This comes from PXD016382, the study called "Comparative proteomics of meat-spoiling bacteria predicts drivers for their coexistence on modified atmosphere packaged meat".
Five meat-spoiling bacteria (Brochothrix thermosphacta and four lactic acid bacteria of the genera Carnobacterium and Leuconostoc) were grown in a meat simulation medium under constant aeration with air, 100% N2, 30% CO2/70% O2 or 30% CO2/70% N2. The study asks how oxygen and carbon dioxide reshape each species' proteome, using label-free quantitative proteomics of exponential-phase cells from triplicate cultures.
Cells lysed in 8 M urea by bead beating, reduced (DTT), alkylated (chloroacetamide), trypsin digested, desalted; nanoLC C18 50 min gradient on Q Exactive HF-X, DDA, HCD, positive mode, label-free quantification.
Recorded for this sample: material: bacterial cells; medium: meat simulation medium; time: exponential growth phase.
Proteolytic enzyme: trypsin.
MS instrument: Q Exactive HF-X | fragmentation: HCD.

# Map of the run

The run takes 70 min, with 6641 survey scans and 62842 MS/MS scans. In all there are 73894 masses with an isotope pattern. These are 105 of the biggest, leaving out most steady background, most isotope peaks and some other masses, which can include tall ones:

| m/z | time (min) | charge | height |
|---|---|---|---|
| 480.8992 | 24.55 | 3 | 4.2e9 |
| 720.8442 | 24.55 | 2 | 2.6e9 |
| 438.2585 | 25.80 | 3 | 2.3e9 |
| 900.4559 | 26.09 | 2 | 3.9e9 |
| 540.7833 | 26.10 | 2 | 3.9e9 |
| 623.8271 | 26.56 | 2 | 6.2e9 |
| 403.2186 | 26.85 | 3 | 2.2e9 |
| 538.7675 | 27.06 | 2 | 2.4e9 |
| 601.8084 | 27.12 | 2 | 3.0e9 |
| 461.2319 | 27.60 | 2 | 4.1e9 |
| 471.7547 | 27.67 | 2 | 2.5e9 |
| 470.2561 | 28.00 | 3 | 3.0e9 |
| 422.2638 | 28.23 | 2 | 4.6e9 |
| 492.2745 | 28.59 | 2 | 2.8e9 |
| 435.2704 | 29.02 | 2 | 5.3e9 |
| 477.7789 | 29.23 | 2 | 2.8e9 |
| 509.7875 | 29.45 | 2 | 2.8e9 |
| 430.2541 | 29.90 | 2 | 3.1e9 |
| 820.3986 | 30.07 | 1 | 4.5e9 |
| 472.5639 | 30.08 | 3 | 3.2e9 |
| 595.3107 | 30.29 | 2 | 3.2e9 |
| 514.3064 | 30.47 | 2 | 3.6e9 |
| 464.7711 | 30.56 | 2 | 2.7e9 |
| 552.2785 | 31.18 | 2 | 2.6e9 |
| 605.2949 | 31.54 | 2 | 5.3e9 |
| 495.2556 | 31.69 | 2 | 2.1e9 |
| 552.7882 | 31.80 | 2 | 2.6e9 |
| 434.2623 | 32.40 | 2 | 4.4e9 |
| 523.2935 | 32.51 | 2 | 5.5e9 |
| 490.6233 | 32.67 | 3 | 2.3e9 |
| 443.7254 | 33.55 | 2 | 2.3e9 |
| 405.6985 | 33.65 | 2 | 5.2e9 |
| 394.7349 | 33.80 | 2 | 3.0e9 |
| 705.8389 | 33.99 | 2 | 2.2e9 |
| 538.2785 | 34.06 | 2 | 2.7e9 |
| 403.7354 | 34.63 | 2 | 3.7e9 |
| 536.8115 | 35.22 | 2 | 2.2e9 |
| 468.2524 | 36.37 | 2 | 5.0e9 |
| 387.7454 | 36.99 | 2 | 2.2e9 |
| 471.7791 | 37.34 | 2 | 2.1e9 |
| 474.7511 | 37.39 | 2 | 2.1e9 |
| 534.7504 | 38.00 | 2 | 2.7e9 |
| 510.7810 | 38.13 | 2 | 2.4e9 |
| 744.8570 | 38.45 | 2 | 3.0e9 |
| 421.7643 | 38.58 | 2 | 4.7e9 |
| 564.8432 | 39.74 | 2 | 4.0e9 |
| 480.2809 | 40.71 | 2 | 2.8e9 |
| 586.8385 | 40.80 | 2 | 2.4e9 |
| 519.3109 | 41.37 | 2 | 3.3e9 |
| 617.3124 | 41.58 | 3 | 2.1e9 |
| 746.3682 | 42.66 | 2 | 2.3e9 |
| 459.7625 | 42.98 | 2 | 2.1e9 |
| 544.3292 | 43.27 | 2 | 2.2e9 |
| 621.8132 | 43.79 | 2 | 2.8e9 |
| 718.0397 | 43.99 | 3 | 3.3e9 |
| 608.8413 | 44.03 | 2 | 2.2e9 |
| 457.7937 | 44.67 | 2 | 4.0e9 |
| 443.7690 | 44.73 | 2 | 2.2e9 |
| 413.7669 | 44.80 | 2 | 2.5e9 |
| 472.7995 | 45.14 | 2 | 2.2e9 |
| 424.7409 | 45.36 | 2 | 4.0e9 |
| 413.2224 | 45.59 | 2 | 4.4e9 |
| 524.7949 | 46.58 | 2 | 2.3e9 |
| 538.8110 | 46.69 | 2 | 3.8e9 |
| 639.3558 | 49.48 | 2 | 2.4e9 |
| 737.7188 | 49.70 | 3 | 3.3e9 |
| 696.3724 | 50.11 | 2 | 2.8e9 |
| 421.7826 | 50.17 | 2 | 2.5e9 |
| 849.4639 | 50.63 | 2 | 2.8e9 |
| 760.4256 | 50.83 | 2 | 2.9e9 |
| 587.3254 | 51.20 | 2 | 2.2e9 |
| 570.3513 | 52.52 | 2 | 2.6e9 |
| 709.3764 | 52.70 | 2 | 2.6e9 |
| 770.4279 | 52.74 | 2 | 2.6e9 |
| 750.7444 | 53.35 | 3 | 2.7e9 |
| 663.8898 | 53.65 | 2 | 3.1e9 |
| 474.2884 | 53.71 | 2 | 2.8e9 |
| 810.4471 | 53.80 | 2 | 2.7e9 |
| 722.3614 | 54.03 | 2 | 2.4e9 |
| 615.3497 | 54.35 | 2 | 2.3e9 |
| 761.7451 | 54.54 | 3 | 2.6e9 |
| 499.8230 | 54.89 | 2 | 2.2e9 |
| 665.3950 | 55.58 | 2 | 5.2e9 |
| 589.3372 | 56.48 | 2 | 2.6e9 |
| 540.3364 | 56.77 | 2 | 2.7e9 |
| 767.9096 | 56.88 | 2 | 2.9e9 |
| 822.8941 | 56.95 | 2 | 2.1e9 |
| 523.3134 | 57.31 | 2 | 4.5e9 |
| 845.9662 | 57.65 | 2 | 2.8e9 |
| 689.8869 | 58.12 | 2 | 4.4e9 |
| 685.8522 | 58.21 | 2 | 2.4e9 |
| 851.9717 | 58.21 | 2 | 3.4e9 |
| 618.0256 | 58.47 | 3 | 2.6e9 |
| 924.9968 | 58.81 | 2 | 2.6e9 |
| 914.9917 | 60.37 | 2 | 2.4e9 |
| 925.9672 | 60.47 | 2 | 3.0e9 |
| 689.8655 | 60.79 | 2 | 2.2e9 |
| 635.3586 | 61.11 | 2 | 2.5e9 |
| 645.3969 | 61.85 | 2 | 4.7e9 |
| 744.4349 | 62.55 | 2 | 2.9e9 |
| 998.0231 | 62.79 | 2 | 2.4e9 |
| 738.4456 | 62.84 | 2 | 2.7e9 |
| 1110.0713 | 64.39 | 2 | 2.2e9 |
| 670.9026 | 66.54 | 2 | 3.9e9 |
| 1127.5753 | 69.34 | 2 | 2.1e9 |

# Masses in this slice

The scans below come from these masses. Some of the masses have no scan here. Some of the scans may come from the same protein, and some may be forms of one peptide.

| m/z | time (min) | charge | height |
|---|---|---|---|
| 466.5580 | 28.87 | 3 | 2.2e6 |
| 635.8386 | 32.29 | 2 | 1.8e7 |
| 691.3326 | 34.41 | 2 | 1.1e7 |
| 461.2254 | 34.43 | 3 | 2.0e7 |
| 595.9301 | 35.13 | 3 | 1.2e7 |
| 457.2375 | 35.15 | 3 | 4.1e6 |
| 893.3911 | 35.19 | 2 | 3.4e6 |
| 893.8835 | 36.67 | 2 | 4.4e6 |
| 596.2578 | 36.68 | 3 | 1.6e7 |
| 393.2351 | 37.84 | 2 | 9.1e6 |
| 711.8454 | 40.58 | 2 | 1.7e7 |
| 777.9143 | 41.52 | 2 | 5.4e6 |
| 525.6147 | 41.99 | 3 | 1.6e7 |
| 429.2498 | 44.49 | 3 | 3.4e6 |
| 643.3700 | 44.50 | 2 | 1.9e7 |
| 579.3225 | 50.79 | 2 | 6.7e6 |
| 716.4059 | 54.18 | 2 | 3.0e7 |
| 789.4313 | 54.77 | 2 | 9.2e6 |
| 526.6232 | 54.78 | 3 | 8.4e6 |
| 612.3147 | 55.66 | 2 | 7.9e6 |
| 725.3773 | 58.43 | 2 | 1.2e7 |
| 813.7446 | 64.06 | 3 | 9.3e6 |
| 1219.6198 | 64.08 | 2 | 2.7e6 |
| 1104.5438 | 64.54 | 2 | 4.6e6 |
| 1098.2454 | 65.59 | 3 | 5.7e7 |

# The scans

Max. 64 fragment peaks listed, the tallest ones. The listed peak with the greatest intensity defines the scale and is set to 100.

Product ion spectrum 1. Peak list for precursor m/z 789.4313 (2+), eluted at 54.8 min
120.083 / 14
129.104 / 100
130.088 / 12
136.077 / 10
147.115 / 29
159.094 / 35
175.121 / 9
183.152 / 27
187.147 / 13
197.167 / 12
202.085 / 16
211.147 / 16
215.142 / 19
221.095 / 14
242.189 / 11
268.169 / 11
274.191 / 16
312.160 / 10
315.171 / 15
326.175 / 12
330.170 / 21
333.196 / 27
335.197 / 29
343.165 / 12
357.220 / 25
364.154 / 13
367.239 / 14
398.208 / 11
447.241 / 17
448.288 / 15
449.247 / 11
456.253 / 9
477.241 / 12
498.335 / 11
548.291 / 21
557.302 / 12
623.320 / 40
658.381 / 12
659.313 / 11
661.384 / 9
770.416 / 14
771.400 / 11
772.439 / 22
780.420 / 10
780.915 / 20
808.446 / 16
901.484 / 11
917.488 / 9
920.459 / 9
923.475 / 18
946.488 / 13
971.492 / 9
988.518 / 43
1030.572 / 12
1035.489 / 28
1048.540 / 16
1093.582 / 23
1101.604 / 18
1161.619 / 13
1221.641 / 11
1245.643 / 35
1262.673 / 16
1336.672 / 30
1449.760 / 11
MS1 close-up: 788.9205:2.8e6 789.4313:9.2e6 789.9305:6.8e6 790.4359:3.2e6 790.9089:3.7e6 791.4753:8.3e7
Peak labels:
imm. F: 120.083
y_1-H2O: 129.104
y_1-NH3: 130.088
y_1: 147.115
imm. W: 159.094
b_2: 242.189
y_2: 333.196
b_3: 357.220
y_3: 447.241
DFLT internal: 477.241
y_4: 548.291
b_7: 770.416
precursor-H2O++: 780.420
precursor-NH3++: 780.915
y_6: 808.446
b_8: 917.488
y_7: 923.475
b_9: 1030.572
y_9: 1093.582
y_10: 1221.641
y_11: 1336.672
y_12: 1449.760
Shortlist:
1. KIDQGIDFLTNWK, probability 99%

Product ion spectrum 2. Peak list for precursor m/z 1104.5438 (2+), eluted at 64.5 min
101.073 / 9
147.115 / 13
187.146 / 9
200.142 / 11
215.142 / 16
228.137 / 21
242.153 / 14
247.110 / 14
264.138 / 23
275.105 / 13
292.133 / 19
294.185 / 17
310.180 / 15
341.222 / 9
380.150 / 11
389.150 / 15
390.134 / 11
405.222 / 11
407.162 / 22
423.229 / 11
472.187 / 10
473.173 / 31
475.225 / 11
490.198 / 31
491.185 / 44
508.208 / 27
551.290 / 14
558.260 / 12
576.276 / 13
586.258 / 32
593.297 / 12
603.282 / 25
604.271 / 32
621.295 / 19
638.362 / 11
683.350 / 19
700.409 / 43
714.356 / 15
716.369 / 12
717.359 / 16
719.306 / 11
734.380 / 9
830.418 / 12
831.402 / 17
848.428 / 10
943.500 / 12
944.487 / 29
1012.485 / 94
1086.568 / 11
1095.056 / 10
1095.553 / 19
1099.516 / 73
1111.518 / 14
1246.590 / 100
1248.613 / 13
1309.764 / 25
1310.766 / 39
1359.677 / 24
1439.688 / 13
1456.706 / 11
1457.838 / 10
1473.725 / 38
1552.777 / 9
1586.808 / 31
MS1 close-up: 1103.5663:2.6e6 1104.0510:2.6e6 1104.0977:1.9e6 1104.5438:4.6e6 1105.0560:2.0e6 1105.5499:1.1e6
Peak labels:
a_1: 101.073
y_1: 147.115
TI-CO internal: 187.146
LN-CO internal: 200.142
TI internal: 215.142
LN internal: 228.137
a_2: 264.138
b_2-NH3: 275.105
b_2: 292.133
y_2: 294.185
ILN internal: 341.222
YDT internal: 380.150
b_3-H2O: 389.150
b_3-NH3: 390.134
y_3-H2O: 405.222
b_3: 407.162
y_3: 423.229
b_4-H2O: 490.198
b_4-NH3: 491.185
b_4: 508.208
y_4: 551.290
a_5: 593.297
b_5-H2O: 603.282
b_5-NH3: 604.271
b_5: 621.295
y_5: 714.356
b_6-H2O: 716.369
b_6-NH3: 717.359
PSNYQE internal: 719.306
b_6: 734.380
b_7-H2O: 830.418
b_7-NH3: 831.402
b_7: 848.428
b_8-H2O: 943.500
b_8-NH3: 944.487
y_8: 1012.485
precursor-H2O++: 1095.056
precursor-H2O++ 13C: 1095.553
y_9: 1099.516
y_10: 1246.590
y_11: 1359.677
y_12-NH3: 1456.706
y_12: 1473.725
y_13: 1586.808
Shortlist:
1. QYDTILNIFSPSNYQEFK with an M+1 precursor, probability 90%

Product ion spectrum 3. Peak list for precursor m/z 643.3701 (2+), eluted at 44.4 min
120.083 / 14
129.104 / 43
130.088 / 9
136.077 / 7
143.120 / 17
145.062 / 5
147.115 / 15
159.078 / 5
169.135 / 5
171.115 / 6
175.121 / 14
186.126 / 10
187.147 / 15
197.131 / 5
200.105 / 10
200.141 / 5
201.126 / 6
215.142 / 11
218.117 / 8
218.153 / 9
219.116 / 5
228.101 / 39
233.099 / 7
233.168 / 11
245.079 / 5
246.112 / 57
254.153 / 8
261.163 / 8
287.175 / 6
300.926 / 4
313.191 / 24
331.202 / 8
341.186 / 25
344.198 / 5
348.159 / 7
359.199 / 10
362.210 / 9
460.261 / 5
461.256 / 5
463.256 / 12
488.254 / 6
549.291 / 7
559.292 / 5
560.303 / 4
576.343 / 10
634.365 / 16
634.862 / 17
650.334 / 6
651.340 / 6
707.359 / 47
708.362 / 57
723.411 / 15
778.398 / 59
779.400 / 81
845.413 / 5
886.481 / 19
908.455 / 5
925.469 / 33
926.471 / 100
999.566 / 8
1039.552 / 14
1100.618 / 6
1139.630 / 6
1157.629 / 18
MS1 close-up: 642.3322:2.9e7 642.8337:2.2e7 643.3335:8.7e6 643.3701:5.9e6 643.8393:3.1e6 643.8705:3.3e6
Peak labels:
imm. F: 120.083
y_1-H2O: 129.104
y_1-NH3: 130.088
imm. Y: 136.077
y_1: 147.115
b_2: 186.126
y_2-H2O: 200.141
y_2-NH3: 201.126
y_2: 218.153
b_3: 287.175
y_4-H2O: 344.198
y_4: 362.210
y_5: 463.256
y_6: 576.343
precursor-H2O++: 634.365
precursor-NH3++: 634.862
y_7: 723.411
y_8: 886.481
y_9: 999.566
y_10: 1100.618
b_11: 1139.630
y_11: 1157.629
Shortlist:
1. KGTLYFLTGSAK, probability 99%

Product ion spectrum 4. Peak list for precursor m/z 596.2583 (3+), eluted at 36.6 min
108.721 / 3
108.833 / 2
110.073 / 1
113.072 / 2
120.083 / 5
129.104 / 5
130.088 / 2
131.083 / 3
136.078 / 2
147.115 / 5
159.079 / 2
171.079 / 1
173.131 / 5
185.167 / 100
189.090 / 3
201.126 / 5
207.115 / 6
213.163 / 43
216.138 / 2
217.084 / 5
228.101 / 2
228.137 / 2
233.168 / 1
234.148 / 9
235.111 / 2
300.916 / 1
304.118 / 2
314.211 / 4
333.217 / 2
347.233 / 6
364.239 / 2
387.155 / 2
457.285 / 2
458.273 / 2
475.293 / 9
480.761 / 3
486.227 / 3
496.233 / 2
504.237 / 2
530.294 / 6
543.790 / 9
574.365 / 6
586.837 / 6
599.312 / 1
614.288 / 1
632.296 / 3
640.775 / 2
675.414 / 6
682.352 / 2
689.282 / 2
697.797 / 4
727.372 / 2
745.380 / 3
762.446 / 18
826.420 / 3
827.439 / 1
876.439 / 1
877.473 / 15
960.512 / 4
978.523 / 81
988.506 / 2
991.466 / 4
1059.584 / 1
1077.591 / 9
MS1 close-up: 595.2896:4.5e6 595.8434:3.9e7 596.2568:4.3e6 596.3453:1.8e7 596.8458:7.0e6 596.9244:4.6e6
Peak labels:
imm. H: 110.073
imm. F: 120.083
y_1-H2O: 129.104
y_1-NH3: 130.088
a_2: 131.083
y_1: 147.115
b_2: 159.079
y_2-H2O: 216.138
b_3-H2O: 228.101
y_2: 234.148
y_3: 333.217
y_9++: 496.233
y_11++: 640.775
y_6: 682.352
y_12-NH3++: 689.282
y_12++: 697.797
y_8: 876.439
y_9: 991.466
Shortlist:
1. GTSFNC(+57.02)EN(+0.98)GHSFDVSK, probability 90%

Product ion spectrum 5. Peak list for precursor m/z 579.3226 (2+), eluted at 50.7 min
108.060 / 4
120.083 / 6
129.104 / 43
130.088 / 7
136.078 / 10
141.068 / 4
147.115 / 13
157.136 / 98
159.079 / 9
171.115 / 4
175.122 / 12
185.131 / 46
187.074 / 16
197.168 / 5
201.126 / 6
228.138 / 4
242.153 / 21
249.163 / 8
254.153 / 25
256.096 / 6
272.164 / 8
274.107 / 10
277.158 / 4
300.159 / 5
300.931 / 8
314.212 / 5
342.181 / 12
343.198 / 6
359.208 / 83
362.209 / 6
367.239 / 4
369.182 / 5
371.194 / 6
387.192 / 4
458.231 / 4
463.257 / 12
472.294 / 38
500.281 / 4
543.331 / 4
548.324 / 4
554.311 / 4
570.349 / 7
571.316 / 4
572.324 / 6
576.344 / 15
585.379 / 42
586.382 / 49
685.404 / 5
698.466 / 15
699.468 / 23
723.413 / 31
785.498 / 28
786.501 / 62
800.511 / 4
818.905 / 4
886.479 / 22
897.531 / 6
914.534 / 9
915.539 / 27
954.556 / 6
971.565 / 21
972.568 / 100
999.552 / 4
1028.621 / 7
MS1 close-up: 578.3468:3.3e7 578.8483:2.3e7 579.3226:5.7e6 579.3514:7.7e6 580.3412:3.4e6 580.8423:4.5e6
Relative to scan 3, the neutral mass is about 128.10 Da lighter. Recurring here: that scan's y_1, y_4, y_5, y_6, y_7 and y_8. Shifted by that mass: that scan's b_3 to 159.079 (b_2 here).
Peak labels:
imm. F: 120.083
y_1-H2O: 129.104
y_1-NH3: 130.088
imm. Y: 136.078
b_2-H2O: 141.068
y_1: 147.115
b_2: 159.079
y_2-NH3: 201.126
b_3-H2O: 254.153
b_3: 272.164
y_4: 362.209
y_5: 463.257
y_9++: 500.281
y_6: 576.344
y_7: 723.413
y_8: 886.479
Shortlist:
1. GTLYFLTGSAK, probability 99%
Looks chimeric with: ALGESLLIPSR, 2+, precursor 578.35. Ions: y_1 175.122, b_2 185.131, b_3 242.153, y_3 359.208, b_5 458.231, y_4 472.294, b_6 571.316, y_5 585.379, y_6 698.466, y_7 785.498, y_9 971.565

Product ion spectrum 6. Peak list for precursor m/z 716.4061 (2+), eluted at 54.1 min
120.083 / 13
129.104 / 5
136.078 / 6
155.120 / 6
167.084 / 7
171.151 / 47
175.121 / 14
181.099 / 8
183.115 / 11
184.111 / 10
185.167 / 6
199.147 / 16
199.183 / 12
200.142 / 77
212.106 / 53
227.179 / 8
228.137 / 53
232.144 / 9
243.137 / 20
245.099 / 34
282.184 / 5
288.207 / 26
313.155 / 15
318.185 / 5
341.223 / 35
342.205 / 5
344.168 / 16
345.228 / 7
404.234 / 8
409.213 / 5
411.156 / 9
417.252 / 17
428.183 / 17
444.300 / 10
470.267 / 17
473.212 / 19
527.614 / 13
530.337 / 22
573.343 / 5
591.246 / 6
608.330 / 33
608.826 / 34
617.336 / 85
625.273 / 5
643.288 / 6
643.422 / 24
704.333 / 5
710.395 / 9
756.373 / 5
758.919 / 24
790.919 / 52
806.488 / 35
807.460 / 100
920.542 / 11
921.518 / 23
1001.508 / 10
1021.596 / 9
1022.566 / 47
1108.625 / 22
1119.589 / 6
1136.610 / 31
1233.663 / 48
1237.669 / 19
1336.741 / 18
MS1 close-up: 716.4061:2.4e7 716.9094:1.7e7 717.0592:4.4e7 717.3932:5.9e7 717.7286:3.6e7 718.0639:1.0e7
Peak labels:
imm. Y: 136.078
a_2: 171.151
y_1: 175.121
b_2: 199.147
y_2: 288.207
PNT internal: 313.155
y_3: 417.252
PNTD internal: 428.183
y_4: 530.337
PNTDY internal: 591.246
y_10-H2O++: 608.330
y_10-NH3++: 608.826
y_10++: 617.336
y_5: 643.422
PNTDYL internal: 704.333
y_6: 806.488
y_7: 921.518
y_8: 1022.566
y_9-NH3: 1119.589
y_9: 1136.610
y_10: 1233.663
Shortlist:
1. VVPNTDYLIELR, probability 99%
Looks chimeric with: NLIEVPM(+15.99)VESTIPHEVIGR, 3+, precursor 717.06. Ions: b_2 228.137, y_2 232.144, b_3 341.223, y_3 345.228, y_4 444.300, b_4 470.267, y_5 573.343, y_7 807.460, y_8 920.542, y_9 1021.596, y_10 1108.625, y_11 1237.669, y_12 1336.741

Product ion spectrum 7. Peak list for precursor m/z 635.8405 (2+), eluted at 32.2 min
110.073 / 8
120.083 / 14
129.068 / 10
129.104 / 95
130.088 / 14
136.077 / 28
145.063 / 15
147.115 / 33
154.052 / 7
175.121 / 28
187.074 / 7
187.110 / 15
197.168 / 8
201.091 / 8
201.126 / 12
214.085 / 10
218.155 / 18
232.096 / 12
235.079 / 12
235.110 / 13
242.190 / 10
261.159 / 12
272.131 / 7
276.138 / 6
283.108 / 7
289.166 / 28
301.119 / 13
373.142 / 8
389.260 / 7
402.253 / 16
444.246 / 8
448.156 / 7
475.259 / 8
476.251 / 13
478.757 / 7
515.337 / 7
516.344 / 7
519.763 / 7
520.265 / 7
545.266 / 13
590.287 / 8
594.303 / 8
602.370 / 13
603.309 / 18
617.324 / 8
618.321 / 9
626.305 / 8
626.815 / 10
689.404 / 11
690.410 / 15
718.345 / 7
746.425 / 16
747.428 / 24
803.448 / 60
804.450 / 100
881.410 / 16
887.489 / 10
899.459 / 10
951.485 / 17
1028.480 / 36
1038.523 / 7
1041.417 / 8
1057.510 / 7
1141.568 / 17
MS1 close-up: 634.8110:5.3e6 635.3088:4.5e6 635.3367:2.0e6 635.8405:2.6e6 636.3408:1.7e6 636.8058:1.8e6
Peak labels:
imm. F: 120.083
y_1-H2O: 129.104
y_1-NH3: 130.088
imm. Y: 136.077
y_1: 147.115
y_2-NH3: 201.126
y_2: 218.155
b_2: 242.190
DQE internal: 373.142
b_3: 389.260
y_4: 475.259
y_5: 590.287
y_6: 718.345
y_7: 881.410
y_8: 1028.480
y_9: 1141.568
Shortlist:
1. KLFYQDQEAK with an M+1 precursor, probability 99%

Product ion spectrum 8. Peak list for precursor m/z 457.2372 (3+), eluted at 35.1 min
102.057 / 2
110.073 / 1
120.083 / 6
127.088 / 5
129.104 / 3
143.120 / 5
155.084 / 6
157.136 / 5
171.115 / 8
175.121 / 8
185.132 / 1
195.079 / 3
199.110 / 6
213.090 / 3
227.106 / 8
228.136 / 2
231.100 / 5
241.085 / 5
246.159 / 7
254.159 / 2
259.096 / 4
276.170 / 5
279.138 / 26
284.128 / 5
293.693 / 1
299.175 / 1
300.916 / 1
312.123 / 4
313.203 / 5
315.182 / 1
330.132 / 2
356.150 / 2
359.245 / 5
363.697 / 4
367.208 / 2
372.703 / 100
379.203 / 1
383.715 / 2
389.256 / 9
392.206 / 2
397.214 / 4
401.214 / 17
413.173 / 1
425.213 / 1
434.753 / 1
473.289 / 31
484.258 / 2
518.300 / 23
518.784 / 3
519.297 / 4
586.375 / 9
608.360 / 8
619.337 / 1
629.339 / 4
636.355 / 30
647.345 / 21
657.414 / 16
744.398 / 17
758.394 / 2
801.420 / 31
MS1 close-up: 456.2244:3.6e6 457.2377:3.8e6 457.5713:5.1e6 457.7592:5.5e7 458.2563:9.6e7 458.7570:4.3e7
Peak labels:
a_1: 102.057
imm. H: 110.073
imm. F: 120.083
y_1: 175.121
y_5++: 315.182
y_6++: 383.715
y_9++: 518.784
Shortlist:
1. EGFGNVHHVAFR, probability 90%
Looks chimeric with: LGPEEITR, 2+, precursor 457.76. Ions: b_2 171.115, y_2 276.170, y_3 389.256, b_4 397.214, y_4 518.300, y_5 647.345, y_6 744.398, y_7 801.420

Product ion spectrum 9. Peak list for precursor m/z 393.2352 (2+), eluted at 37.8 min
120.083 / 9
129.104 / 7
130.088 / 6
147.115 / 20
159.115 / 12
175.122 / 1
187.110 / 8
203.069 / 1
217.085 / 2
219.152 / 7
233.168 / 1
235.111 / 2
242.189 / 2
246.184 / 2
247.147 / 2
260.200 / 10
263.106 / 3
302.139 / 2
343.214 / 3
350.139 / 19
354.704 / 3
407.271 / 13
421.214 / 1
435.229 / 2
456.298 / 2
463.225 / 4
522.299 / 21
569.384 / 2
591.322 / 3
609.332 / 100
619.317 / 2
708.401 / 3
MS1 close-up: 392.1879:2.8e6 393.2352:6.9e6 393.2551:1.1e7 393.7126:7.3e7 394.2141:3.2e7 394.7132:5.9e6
Peak labels:
y_1: 175.122
b_2: 217.085
y_3: 343.214
y_4: 456.298
b_5-H2O: 522.299
y_5: 569.384
Shortlist:
1. TDLLPAR, probability 90%

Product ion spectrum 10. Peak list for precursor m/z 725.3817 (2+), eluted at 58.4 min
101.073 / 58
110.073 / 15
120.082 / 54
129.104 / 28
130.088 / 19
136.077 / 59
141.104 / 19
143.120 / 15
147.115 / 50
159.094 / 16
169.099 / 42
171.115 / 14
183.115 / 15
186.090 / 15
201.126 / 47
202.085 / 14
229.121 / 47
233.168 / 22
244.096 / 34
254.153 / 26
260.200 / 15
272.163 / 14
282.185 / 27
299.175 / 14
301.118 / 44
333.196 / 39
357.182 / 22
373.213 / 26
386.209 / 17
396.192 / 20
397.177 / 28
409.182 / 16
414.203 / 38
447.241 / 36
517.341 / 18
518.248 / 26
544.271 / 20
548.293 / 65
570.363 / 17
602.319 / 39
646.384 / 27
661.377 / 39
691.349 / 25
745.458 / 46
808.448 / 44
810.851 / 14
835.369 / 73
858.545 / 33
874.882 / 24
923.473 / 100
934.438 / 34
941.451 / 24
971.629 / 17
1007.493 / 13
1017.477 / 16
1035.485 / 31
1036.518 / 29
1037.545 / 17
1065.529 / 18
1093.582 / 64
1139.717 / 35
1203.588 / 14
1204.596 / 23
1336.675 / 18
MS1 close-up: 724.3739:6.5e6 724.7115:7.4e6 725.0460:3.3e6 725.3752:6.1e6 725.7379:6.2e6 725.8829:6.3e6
Compared with scan 1, this peptide measures about 128.10 Da lighter. The peaks in common include that scan's y_1, y_2, y_3, y_4, y_6, y_7, y_9 and y_11. Shifted by that mass: scan 1's b_3 to 229.121 (b_2 here).
Peak labels:
imm. Q: 101.073
imm. F: 120.082
y_1-H2O: 129.104
y_1-NH3: 130.088
GI-CO internal: 143.120
y_1: 147.115
imm. W: 159.094
GI internal: 171.115
QG internal: 186.090
a_2: 201.126
b_2: 229.121
DQ internal: 244.096
QGI internal: 299.175
DQG internal: 301.118
y_2: 333.196
b_3: 357.182
a_4: 386.209
b_4-H2O: 396.192
b_4-NH3: 397.177
b_4: 414.203
y_3: 447.241
y_4: 548.293
y_10-H2O++: 602.319
y_5: 661.377
y_6: 808.448
y_7: 923.473
y_9: 1093.582
y_11: 1336.675
Shortlist:
1. IDQGIDFLTNWK, probability 99%

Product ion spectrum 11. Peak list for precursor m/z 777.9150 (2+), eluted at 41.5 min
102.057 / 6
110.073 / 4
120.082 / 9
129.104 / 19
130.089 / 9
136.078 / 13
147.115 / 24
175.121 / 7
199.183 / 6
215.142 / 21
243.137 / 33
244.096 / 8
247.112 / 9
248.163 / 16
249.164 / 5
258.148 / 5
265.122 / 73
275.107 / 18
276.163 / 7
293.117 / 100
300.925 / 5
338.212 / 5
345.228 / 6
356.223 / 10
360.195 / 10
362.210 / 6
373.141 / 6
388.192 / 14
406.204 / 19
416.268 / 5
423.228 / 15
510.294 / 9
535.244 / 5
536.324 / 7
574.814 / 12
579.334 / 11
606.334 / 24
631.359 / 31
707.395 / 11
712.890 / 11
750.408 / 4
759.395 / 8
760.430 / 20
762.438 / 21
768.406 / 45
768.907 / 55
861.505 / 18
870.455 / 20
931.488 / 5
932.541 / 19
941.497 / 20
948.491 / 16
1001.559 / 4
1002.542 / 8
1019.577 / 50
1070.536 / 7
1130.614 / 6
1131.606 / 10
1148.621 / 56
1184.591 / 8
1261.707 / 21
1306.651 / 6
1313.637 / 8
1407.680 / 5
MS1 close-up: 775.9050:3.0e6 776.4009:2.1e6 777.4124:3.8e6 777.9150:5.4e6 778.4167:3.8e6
Peak labels:
a_1: 102.057
imm. F: 120.082
y_1-H2O: 129.104
y_1-NH3: 130.089
imm. Y: 136.078
y_1: 147.115
IE-CO internal: 215.142
IE internal: 243.137
y_2: 248.163
SAV internal: 258.148
a_2: 265.122
b_2-H2O: 275.107
b_2: 293.117
y_3: 362.210
b_3-H2O: 388.192
b_3: 406.204
y_9++: 510.294
b_4: 535.244
y_10++: 574.814
y_5: 606.334
y_11++: 631.359
y_12++: 712.890
y_6: 762.438
precursor-H2O++: 768.406
precursor-H2O++ 13C: 768.907
y_7: 861.505
y_8: 932.541
b_8: 948.491
y_9-H2O: 1001.559
y_9-NH3: 1002.542
y_9: 1019.577
y_10-H2O: 1130.614
y_10: 1148.621
y_11: 1261.707
b_11: 1306.651
Shortlist:
1. EYIESAVRPFNTK with an M+1 precursor, probability 99%

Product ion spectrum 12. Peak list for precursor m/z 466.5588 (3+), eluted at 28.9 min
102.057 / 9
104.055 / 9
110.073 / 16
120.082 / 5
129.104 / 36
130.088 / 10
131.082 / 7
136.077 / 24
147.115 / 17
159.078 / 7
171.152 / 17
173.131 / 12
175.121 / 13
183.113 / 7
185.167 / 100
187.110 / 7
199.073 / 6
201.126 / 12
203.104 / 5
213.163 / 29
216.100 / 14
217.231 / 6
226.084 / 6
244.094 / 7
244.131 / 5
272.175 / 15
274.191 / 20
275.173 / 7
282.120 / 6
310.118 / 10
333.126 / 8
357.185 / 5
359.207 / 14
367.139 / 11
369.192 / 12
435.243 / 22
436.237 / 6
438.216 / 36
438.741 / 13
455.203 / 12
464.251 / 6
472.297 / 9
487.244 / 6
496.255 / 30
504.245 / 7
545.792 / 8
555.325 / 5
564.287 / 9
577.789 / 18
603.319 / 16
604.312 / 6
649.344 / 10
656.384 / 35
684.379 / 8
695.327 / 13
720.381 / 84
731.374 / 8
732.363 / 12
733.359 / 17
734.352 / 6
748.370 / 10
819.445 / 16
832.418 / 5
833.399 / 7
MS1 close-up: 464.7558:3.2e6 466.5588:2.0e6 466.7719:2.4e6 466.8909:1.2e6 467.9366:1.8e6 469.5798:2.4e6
Peak labels:
imm. E: 102.057
imm. M: 104.055
imm. Y: 136.077
y_1: 175.121
a_2: 216.100
b_2-H2O: 226.084
b_2: 244.094
y_2: 272.175
y_3: 359.207
y_7++: 438.741
y_4: 472.297
y_8-H2O++: 487.244
y_8++: 496.255
y_9++: 577.789
y_6-CH4SO: 684.379
y_6: 748.370
Shortlist:
1. NEYDKEM(+15.99)LSPR, probability 99%

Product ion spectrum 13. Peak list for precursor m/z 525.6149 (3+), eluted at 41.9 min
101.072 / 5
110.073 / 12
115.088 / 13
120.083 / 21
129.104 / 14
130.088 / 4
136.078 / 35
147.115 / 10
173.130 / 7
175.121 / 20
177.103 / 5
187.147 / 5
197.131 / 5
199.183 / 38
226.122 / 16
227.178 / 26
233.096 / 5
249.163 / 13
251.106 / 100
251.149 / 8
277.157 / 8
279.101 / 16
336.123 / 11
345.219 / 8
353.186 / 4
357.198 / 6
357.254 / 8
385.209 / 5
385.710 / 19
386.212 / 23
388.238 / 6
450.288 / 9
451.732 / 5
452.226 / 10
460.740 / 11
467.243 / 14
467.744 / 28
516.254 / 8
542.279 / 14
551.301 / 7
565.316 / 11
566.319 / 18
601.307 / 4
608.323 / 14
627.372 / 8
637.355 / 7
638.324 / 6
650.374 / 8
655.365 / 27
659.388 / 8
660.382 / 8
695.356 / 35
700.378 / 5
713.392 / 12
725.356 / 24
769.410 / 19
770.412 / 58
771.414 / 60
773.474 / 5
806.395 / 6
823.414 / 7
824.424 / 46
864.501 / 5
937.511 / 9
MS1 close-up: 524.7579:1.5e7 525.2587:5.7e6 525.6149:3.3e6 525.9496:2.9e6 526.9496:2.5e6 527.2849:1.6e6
Peak labels:
imm. Q: 101.072
imm. H: 110.073
imm. F: 120.083
imm. Y: 136.078
y_1: 175.121
y_3: 388.238
y_8-H2O++: 451.732
y_8-NH3++: 452.226
y_8++: 460.740
b_4-H2O: 467.243
b_5: 542.279
y_4: 551.301
y_5: 608.323
a_6: 627.372
b_6-H2O: 637.355
b_6: 655.365
y_6: 695.356
y_7-NH3: 806.395
y_7: 823.414
Shortlist:
1. IHSFGLPQSGYVNR, probability 99%
Looks chimeric with: ILVSSEGAFK, 2+, precursor 525.80. Ions: y_1 147.115, b_2 227.178, y_6 638.324, y_7 725.356, y_8 824.424, y_9 937.511

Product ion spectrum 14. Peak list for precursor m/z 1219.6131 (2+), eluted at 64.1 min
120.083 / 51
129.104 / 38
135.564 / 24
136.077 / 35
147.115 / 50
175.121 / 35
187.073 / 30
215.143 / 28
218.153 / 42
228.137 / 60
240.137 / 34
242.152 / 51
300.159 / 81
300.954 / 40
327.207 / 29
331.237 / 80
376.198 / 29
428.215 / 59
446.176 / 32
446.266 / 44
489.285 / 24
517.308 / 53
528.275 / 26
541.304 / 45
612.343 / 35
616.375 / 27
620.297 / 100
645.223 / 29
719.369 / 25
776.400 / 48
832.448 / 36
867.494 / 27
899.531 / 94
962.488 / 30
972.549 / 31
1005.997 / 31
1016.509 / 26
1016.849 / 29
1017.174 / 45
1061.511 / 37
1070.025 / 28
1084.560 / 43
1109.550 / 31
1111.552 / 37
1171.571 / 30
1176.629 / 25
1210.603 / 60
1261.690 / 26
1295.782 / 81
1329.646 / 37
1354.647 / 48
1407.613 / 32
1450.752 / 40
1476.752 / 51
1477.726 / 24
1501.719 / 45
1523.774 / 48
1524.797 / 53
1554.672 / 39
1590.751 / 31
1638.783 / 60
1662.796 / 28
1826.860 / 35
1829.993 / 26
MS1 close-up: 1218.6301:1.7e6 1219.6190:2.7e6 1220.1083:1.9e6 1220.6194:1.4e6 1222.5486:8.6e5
Peak labels:
imm. F: 120.083
y_1-H2O: 129.104
y_1: 147.115
b_2: 187.073
y_2: 218.153
IQ internal: 242.152
b_3: 300.159
y_3: 331.237
b_4: 428.215
C(+57.02)VAD internal: 446.176
y_4: 446.266
y_5: 517.308
b_5: 541.304
b_6: 612.343
y_6: 616.375
y_7: 776.400
y_8: 962.488
y_18++: 1005.997
y_19-NH3++: 1061.511
y_19++: 1070.025
b_10: 1084.560
y_9: 1109.550
b_11: 1171.571
precursor-H2O++: 1210.603
b_13: 1329.646
y_12: 1354.647
b_14: 1476.752
y_13: 1501.719
y_14: 1638.783
b_15: 1662.796
y_16: 1826.860
Shortlist:
1. DAIQLASTHFSSAFWC(+57.02)VADLAK, probability 99%

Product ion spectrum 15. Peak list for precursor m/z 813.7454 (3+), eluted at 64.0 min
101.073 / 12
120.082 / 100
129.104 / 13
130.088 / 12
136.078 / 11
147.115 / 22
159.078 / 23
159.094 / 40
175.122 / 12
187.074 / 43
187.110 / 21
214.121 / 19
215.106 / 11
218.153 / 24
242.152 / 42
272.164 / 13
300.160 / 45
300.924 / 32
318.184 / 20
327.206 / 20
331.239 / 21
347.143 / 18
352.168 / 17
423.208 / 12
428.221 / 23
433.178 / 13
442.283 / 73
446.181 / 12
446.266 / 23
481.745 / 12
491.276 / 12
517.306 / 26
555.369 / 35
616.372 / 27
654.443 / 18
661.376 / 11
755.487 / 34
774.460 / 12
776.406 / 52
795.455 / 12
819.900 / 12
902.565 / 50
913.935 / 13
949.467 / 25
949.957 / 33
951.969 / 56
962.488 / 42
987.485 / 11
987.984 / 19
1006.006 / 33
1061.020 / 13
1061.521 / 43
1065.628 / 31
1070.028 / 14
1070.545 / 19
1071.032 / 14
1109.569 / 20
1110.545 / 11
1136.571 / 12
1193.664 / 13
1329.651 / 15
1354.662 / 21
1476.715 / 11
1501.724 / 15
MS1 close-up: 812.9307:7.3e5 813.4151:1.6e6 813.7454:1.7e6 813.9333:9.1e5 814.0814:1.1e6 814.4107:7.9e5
Peak labels:
imm. Q: 101.073
imm. F: 120.082
y_1-H2O: 129.104
y_1-NH3: 130.088
y_1: 147.115
a_2: 159.078
imm. W: 159.094
b_2: 187.074
y_2: 218.153
IQ internal: 242.152
a_3: 272.164
b_3: 300.160
y_3: 331.239
b_4: 428.221
y_4: 446.266
y_8++: 481.745
y_5: 517.306
y_6: 616.372
y_7: 776.406
y_14++: 819.900
y_16++: 913.935
y_17++: 949.467
y_8: 962.488
b_18-H2O++: 987.984
y_18++: 1006.006
y_19-H2O++: 1061.020
y_19-NH3++: 1061.521
y_19++: 1070.028
y_9: 1109.569
b_13: 1329.651
y_12: 1354.662
b_14: 1476.715
y_13: 1501.724
Shortlist:
1. DAIQLASTHFSSAFWC(+57.02)VADLAK with an M+1 precursor, probability 99%

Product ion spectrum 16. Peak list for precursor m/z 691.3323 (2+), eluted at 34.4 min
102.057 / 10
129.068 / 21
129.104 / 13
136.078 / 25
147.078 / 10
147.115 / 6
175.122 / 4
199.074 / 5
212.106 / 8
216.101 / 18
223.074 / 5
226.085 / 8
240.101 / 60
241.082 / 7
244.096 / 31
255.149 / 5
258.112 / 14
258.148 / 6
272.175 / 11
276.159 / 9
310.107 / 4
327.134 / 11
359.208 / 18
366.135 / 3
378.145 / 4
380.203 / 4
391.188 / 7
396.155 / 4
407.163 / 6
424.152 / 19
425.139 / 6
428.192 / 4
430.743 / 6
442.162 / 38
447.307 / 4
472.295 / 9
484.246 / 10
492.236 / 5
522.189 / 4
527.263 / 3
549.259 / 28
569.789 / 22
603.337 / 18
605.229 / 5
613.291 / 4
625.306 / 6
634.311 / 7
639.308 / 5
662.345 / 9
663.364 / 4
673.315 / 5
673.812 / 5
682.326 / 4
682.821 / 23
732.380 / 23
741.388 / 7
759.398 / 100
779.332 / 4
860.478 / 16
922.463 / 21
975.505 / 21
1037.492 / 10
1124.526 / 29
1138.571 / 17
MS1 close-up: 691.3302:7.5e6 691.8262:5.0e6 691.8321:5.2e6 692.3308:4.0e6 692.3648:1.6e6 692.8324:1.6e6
Against scan 12, this peptide measures about 16.00 Da lighter. Shared peaks include that scan's b_2, y_1, y_2, y_3 and y_4. Shifted by that mass, divided by the ion's charge: that scan's y_6 to 732.380, y_7++ to 430.743, y_9++ to 569.789.
Peak labels:
imm. E: 102.057
imm. Y: 136.078
y_1: 175.122
a_2: 216.101
b_2-H2O: 226.085
b_2: 244.096
y_2-NH3: 255.149
y_2: 272.175
y_3: 359.208
b_3: 407.163
y_7++: 430.743
y_4: 472.295
b_4: 522.189
y_9++: 569.789
y_5: 603.337
y_10-H2O++: 625.306
y_10++: 634.311
precursor-H2O++: 682.326
precursor-NH3++: 682.821
y_6: 732.380
b_6: 779.332
y_7: 860.478
y_8: 975.505
y_9: 1138.571
Shortlist:
1. NEYDKEMLSPR, probability 99%
Looks chimeric with: EQSDYPLGTDEK, 2+, precursor 691.31. Ions: y_1 147.115, b_2 258.112, y_2 276.159, y_3 391.188, y_4 492.236, y_5 549.259, y_6 662.345, y_7 759.398, y_8 922.463, y_9 1037.492, y_10 1124.526

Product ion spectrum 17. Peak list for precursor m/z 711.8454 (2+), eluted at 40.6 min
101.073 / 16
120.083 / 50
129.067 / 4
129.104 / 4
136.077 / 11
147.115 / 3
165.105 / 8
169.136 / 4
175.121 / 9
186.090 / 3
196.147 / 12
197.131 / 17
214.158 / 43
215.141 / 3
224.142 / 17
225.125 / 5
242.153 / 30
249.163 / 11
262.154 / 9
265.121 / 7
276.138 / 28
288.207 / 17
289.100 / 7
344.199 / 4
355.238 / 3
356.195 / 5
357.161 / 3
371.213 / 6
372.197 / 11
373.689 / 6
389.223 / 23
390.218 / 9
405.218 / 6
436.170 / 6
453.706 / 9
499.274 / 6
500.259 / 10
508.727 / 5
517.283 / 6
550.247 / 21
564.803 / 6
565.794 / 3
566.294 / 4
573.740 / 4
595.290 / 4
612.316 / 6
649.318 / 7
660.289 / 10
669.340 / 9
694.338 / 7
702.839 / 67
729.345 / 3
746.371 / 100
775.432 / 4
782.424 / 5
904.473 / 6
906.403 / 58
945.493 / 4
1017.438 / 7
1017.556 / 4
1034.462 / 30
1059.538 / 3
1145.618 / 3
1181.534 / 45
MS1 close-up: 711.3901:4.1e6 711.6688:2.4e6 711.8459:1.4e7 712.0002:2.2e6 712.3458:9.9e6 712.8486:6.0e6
Peak labels:
a_1: 101.073
imm. F: 120.083
PV-CO internal: 169.136
y_1: 175.121
PV internal: 197.131
a_2: 214.158
b_2-H2O: 224.142
b_2-NH3: 225.125
b_2: 242.153
y_2: 262.154
FQ internal: 276.138
QC(+57.02) internal: 289.100
C(+57.02)PV internal: 357.161
b_3-H2O: 371.213
b_3-NH3: 372.197
y_6++: 373.689
b_3: 389.223
y_3: 390.218
FQC(+57.02) internal: 436.170
y_7++: 453.706
b_4-H2O: 499.274
b_4-NH3: 500.259
y_8-H2O++: 508.727
b_4: 517.283
y_4: 550.247
y_5: 649.318
b_5-NH3: 660.289
precursor-H2O++: 702.839
y_6-NH3: 729.345
y_6: 746.371
y_7: 906.403
y_8-NH3: 1017.438
y_8: 1034.462
y_9: 1181.534
Shortlist:
1. QLFQC(+57.02)PVC(+57.02)QSR, probability 99%
Looks chimeric with: LYQLELEEKEK, 2+, precursor 711.39. Ions: y_1 147.115, b_3 405.218, y_6 775.432, y_7 904.473, y_8 1017.556, y_9 1145.618

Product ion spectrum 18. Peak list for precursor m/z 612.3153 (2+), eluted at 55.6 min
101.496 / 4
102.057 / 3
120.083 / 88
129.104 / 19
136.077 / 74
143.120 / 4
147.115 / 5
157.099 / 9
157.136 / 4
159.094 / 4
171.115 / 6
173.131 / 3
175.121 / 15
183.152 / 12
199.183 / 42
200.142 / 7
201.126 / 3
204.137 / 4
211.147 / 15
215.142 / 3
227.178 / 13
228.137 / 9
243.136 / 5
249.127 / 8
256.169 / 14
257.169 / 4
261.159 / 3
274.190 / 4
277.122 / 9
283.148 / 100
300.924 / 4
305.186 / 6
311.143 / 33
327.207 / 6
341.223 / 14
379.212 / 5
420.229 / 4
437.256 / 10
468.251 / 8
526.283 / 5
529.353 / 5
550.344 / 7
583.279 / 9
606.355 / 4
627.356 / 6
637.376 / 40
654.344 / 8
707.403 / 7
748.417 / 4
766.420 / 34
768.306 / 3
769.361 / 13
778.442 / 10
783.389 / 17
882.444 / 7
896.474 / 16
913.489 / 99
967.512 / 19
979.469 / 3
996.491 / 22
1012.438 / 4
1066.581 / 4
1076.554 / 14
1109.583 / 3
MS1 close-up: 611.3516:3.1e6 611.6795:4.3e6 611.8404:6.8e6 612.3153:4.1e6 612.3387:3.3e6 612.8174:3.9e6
Peak labels:
imm. E: 102.057
imm. F: 120.083
imm. Y: 136.077
SL-CO internal: 173.131
y_1: 175.121
SL internal: 201.126
FE-CO internal: 249.127
y_2: 274.190
FE internal: 277.122
a_2: 283.148
b_2: 311.143
y_3-NH3: 420.229
y_3: 437.256
y_4: 550.344
y_5: 637.376
y_6: 766.420
b_6-H2O: 769.361
y_7: 913.489
y_8: 1076.554
Shortlist:
1. FYFESLYVR, probability 99%
Looks chimeric with: GVVALEQFGFR, 2+, precursor 611.84. Ions: b_2 157.099, b_3 256.169, b_4 327.207, y_3 379.212, y_4 526.283, y_5 654.344, y_6 783.389, y_7 896.474, y_8 967.512, y_9 1066.581

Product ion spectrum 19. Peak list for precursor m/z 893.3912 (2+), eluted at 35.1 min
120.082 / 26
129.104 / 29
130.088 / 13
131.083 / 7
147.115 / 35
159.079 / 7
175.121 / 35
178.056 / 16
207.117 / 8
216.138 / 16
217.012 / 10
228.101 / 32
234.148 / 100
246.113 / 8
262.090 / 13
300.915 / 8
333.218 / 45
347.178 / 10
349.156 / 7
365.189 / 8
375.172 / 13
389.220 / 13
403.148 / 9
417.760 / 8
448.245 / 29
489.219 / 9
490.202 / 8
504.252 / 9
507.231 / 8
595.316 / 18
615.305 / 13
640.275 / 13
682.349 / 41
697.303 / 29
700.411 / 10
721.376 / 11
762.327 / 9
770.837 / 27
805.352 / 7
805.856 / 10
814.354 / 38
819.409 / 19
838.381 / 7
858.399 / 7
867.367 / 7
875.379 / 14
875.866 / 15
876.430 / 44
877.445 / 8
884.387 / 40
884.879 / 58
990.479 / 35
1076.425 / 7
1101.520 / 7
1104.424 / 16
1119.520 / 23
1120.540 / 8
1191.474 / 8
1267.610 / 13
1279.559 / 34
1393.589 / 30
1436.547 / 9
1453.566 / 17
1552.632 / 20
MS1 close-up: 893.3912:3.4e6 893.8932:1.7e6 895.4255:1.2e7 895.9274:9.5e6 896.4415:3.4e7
Compared with scan 4, the neutral mass is about 0.99 Da lighter. Recurring here: scan 4's b_2, y_1, y_2, y_3, y_6 and y_8. Moved by the same mass, divided by the ion's charge: scan 4's y_9 to 990.479, y_11++ to 640.275, y_12++ to 697.303.
Peak labels:
imm. F: 120.082
y_1-H2O: 129.104
y_1-NH3: 130.088
a_2: 131.083
y_1: 147.115
b_2: 159.079
y_2-H2O: 216.138
b_3-H2O: 228.101
y_2: 234.148
b_3: 246.113
y_3: 333.218
SFN internal: 349.156
b_4-H2O: 375.172
y_4: 448.245
b_5-H2O: 489.219
b_5-NH3: 490.202
b_5: 507.231
y_5: 595.316
y_11++: 640.275
y_6: 682.349
y_12++: 697.303
y_13-NH3++: 762.327
y_13++: 770.837
y_14-H2O++: 805.352
y_14-H2O++ 13C: 805.856
y_14++: 814.354
y_7: 819.409
y_8: 876.430
precursor-H2O++: 884.387
precursor-NH3++: 884.879
y_9: 990.479
y_10-H2O: 1101.520
b_10: 1104.424
y_10: 1119.520
b_11: 1191.474
y_11: 1279.559
y_12: 1393.589
b_13-NH3: 1436.547
b_13: 1453.566
b_14: 1552.632
Shortlist:
1. GTSFNC(+57.02)ENGHSFDVSK, probability 99%

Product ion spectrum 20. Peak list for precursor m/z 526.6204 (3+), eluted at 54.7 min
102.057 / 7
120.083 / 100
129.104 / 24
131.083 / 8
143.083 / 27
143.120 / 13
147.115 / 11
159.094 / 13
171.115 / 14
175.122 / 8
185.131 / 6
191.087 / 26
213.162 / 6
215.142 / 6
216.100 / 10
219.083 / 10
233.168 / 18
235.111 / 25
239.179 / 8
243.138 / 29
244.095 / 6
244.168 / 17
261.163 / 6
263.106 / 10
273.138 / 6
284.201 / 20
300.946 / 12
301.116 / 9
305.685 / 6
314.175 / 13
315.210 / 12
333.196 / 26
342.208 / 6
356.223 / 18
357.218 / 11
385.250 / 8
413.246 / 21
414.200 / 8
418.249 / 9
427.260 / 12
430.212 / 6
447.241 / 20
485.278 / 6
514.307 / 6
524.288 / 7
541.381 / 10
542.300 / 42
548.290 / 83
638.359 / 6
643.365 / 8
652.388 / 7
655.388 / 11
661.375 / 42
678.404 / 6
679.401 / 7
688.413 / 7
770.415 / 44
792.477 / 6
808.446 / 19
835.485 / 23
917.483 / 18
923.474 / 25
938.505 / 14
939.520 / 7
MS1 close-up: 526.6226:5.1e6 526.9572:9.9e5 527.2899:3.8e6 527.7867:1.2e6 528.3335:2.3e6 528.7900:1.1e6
Same neutral mass as scan 1, at another charge and at about the same time. Recurring here: that scan's b_7, b_8, y_1, y_2, y_3, y_4, y_6 and y_7.
Peak labels:
imm. F: 120.083
y_1-H2O: 129.104
GI-CO internal: 143.120
y_1: 147.115
imm. W: 159.094
GI internal: 171.115
LT internal: 215.142
TN internal: 216.100
FL-CO internal: 233.168
DF-CO internal: 235.111
DQ internal: 244.095
FL internal: 261.163
DF internal: 263.106
DQG internal: 301.116
y_2: 333.196
b_3: 357.218
y_3-NH3: 430.212
y_3: 447.241
b_4: 485.278
a_5: 514.307
b_5-H2O: 524.288
b_5: 542.300
y_4: 548.290
b_6-NH3: 638.359
y_5-H2O: 643.365
b_6: 655.388
y_5: 661.375
b_7: 770.415
y_6: 808.446
b_8: 917.483
y_7: 923.474
Shortlist:
1. KIDQGIDFLTNWK, probability 90%
Looks chimeric with: SMFM(+15.99)LLAPK, 2+, precursor 527.28. Ions: b_2 219.083, y_2 244.168, y_3 315.210, y_5 541.381, y_6 688.413, y_7 835.485

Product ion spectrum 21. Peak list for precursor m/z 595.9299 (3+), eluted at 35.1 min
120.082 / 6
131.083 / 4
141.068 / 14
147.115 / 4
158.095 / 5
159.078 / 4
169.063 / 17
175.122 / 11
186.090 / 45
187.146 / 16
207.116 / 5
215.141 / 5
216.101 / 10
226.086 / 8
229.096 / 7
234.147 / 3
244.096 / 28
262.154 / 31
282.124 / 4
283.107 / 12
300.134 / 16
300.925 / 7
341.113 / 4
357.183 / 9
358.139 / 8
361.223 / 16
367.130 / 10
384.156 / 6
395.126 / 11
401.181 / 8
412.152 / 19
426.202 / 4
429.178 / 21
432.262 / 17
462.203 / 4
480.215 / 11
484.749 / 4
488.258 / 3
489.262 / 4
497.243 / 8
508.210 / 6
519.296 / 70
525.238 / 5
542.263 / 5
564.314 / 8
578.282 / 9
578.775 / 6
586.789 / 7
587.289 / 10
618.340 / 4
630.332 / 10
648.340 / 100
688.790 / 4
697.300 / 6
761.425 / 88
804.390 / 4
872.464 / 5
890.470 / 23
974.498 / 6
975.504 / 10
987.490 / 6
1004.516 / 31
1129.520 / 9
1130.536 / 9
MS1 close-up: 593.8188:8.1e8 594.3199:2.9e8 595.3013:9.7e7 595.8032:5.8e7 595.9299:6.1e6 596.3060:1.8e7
Same neutral mass as scan 19, at another charge and at about the same time. Shared peaks include scan 19's b_2, y_1, y_2 and y_12++.
Peak labels:
imm. F: 120.082
a_2: 131.083
b_2-H2O: 141.068
y_1: 147.115
b_2: 159.078
y_2: 234.147
y_5-NH3: 578.282
y_12-NH3++: 688.790
y_12++: 697.300
Shortlist:
1. GTSFNC(+57.02)ENGHSFDVSK, probability 90%

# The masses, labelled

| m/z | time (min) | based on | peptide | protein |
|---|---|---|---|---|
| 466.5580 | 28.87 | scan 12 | NEYDKEM(+15.99)LSPR | Methyltransferase domain-containing protein (A0AAW9JT87) |
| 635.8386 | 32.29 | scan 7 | KLFYQDQEAK with an M+1 precursor | Methyltransferase domain-containing protein (A0AAW9JT87) |
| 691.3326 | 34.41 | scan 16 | NEYDKEMLSPR | Methyltransferase domain-containing protein (A0AAW9JT87) |
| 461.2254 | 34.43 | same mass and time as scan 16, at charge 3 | NEYDKEMLSPR | Methyltransferase domain-containing protein (A0AAW9JT87) |
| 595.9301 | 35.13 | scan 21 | GTSFNC(+57.02)ENGHSFDVSK | Methyltransferase domain-containing protein (A0AAW9JT87) |
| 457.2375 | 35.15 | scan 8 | EGFGNVHHVAFR | Ring-cleaving dioxygenase (A0AAW9JY90) |
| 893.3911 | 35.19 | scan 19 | GTSFNC(+57.02)ENGHSFDVSK | Methyltransferase domain-containing protein (A0AAW9JT87) |
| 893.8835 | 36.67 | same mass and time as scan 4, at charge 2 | GTSFNC(+57.02)EN(+0.98)GHSFDVSK | Methyltransferase domain-containing protein (A0AAW9JT87) |
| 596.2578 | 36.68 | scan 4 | GTSFNC(+57.02)EN(+0.98)GHSFDVSK | Methyltransferase domain-containing protein (A0AAW9JT87) |
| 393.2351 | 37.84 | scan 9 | TDLLPAR | Ring-cleaving dioxygenase (A0AAW9JY90) |
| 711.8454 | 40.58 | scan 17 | QLFQC(+57.02)PVC(+57.02)QSR | Methyltransferase domain-containing protein (A0AAW9JT87) |
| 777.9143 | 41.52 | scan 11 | EYIESAVRPFNTK with an M+1 precursor | Ring-cleaving dioxygenase (A0AAW9JY90) |
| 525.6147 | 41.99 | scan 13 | IHSFGLPQSGYVNR | Ring-cleaving dioxygenase (A0AAW9JY90) |
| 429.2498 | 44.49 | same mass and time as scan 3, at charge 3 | KGTLYFLTGSAK | Methyltransferase domain-containing protein (A0AAW9JT87) |
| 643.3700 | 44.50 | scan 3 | KGTLYFLTGSAK | Methyltransferase domain-containing protein (A0AAW9JT87) |
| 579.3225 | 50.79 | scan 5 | GTLYFLTGSAK | Methyltransferase domain-containing protein (A0AAW9JT87) |
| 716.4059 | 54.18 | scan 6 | VVPNTDYLIELR | Methyltransferase domain-containing protein (A0AAW9JT87) |
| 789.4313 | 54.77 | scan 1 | KIDQGIDFLTNWK | Methyltransferase domain-containing protein (A0AAW9JT87) |
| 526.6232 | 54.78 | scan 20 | KIDQGIDFLTNWK | Methyltransferase domain-containing protein (A0AAW9JT87) |
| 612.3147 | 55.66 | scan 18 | FYFESLYVR | Ring-cleaving dioxygenase (A0AAW9JY90) |
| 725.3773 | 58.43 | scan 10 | IDQGIDFLTNWK | Methyltransferase domain-containing protein (A0AAW9JT87) |
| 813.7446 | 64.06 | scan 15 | DAIQLASTHFSSAFWC(+57.02)VADLAK with an M+1 precursor | Methyltransferase domain-containing protein (A0AAW9JT87) |
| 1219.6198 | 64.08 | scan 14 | DAIQLASTHFSSAFWC(+57.02)VADLAK | Methyltransferase domain-containing protein (A0AAW9JT87) |
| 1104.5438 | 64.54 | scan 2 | QYDTILNIFSPSNYQEFK with an M+1 precursor | Methyltransferase domain-containing protein (A0AAW9JT87) |
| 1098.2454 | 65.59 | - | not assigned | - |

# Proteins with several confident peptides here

- Scans 1, 2, 3, 4, 5, 6, 7, 10, 12, 14, 15, 16, 17, 19, 20 and 21: 11 peptides of Methyltransferase domain-containing protein (RAK27_15500, A0AAW9JT87). These scans cover residues 3-26, 32-70, 131-152, 159-176 and 188-209 of its 285 residues.
- Scans 8, 9, 11, 13 and 18: 5 peptides of Ring-cleaving dioxygenase (RAK27_01430, A0AAW9JY90). These scans cover residues 210-228, 242-264 and 303-315 of its 318 residues.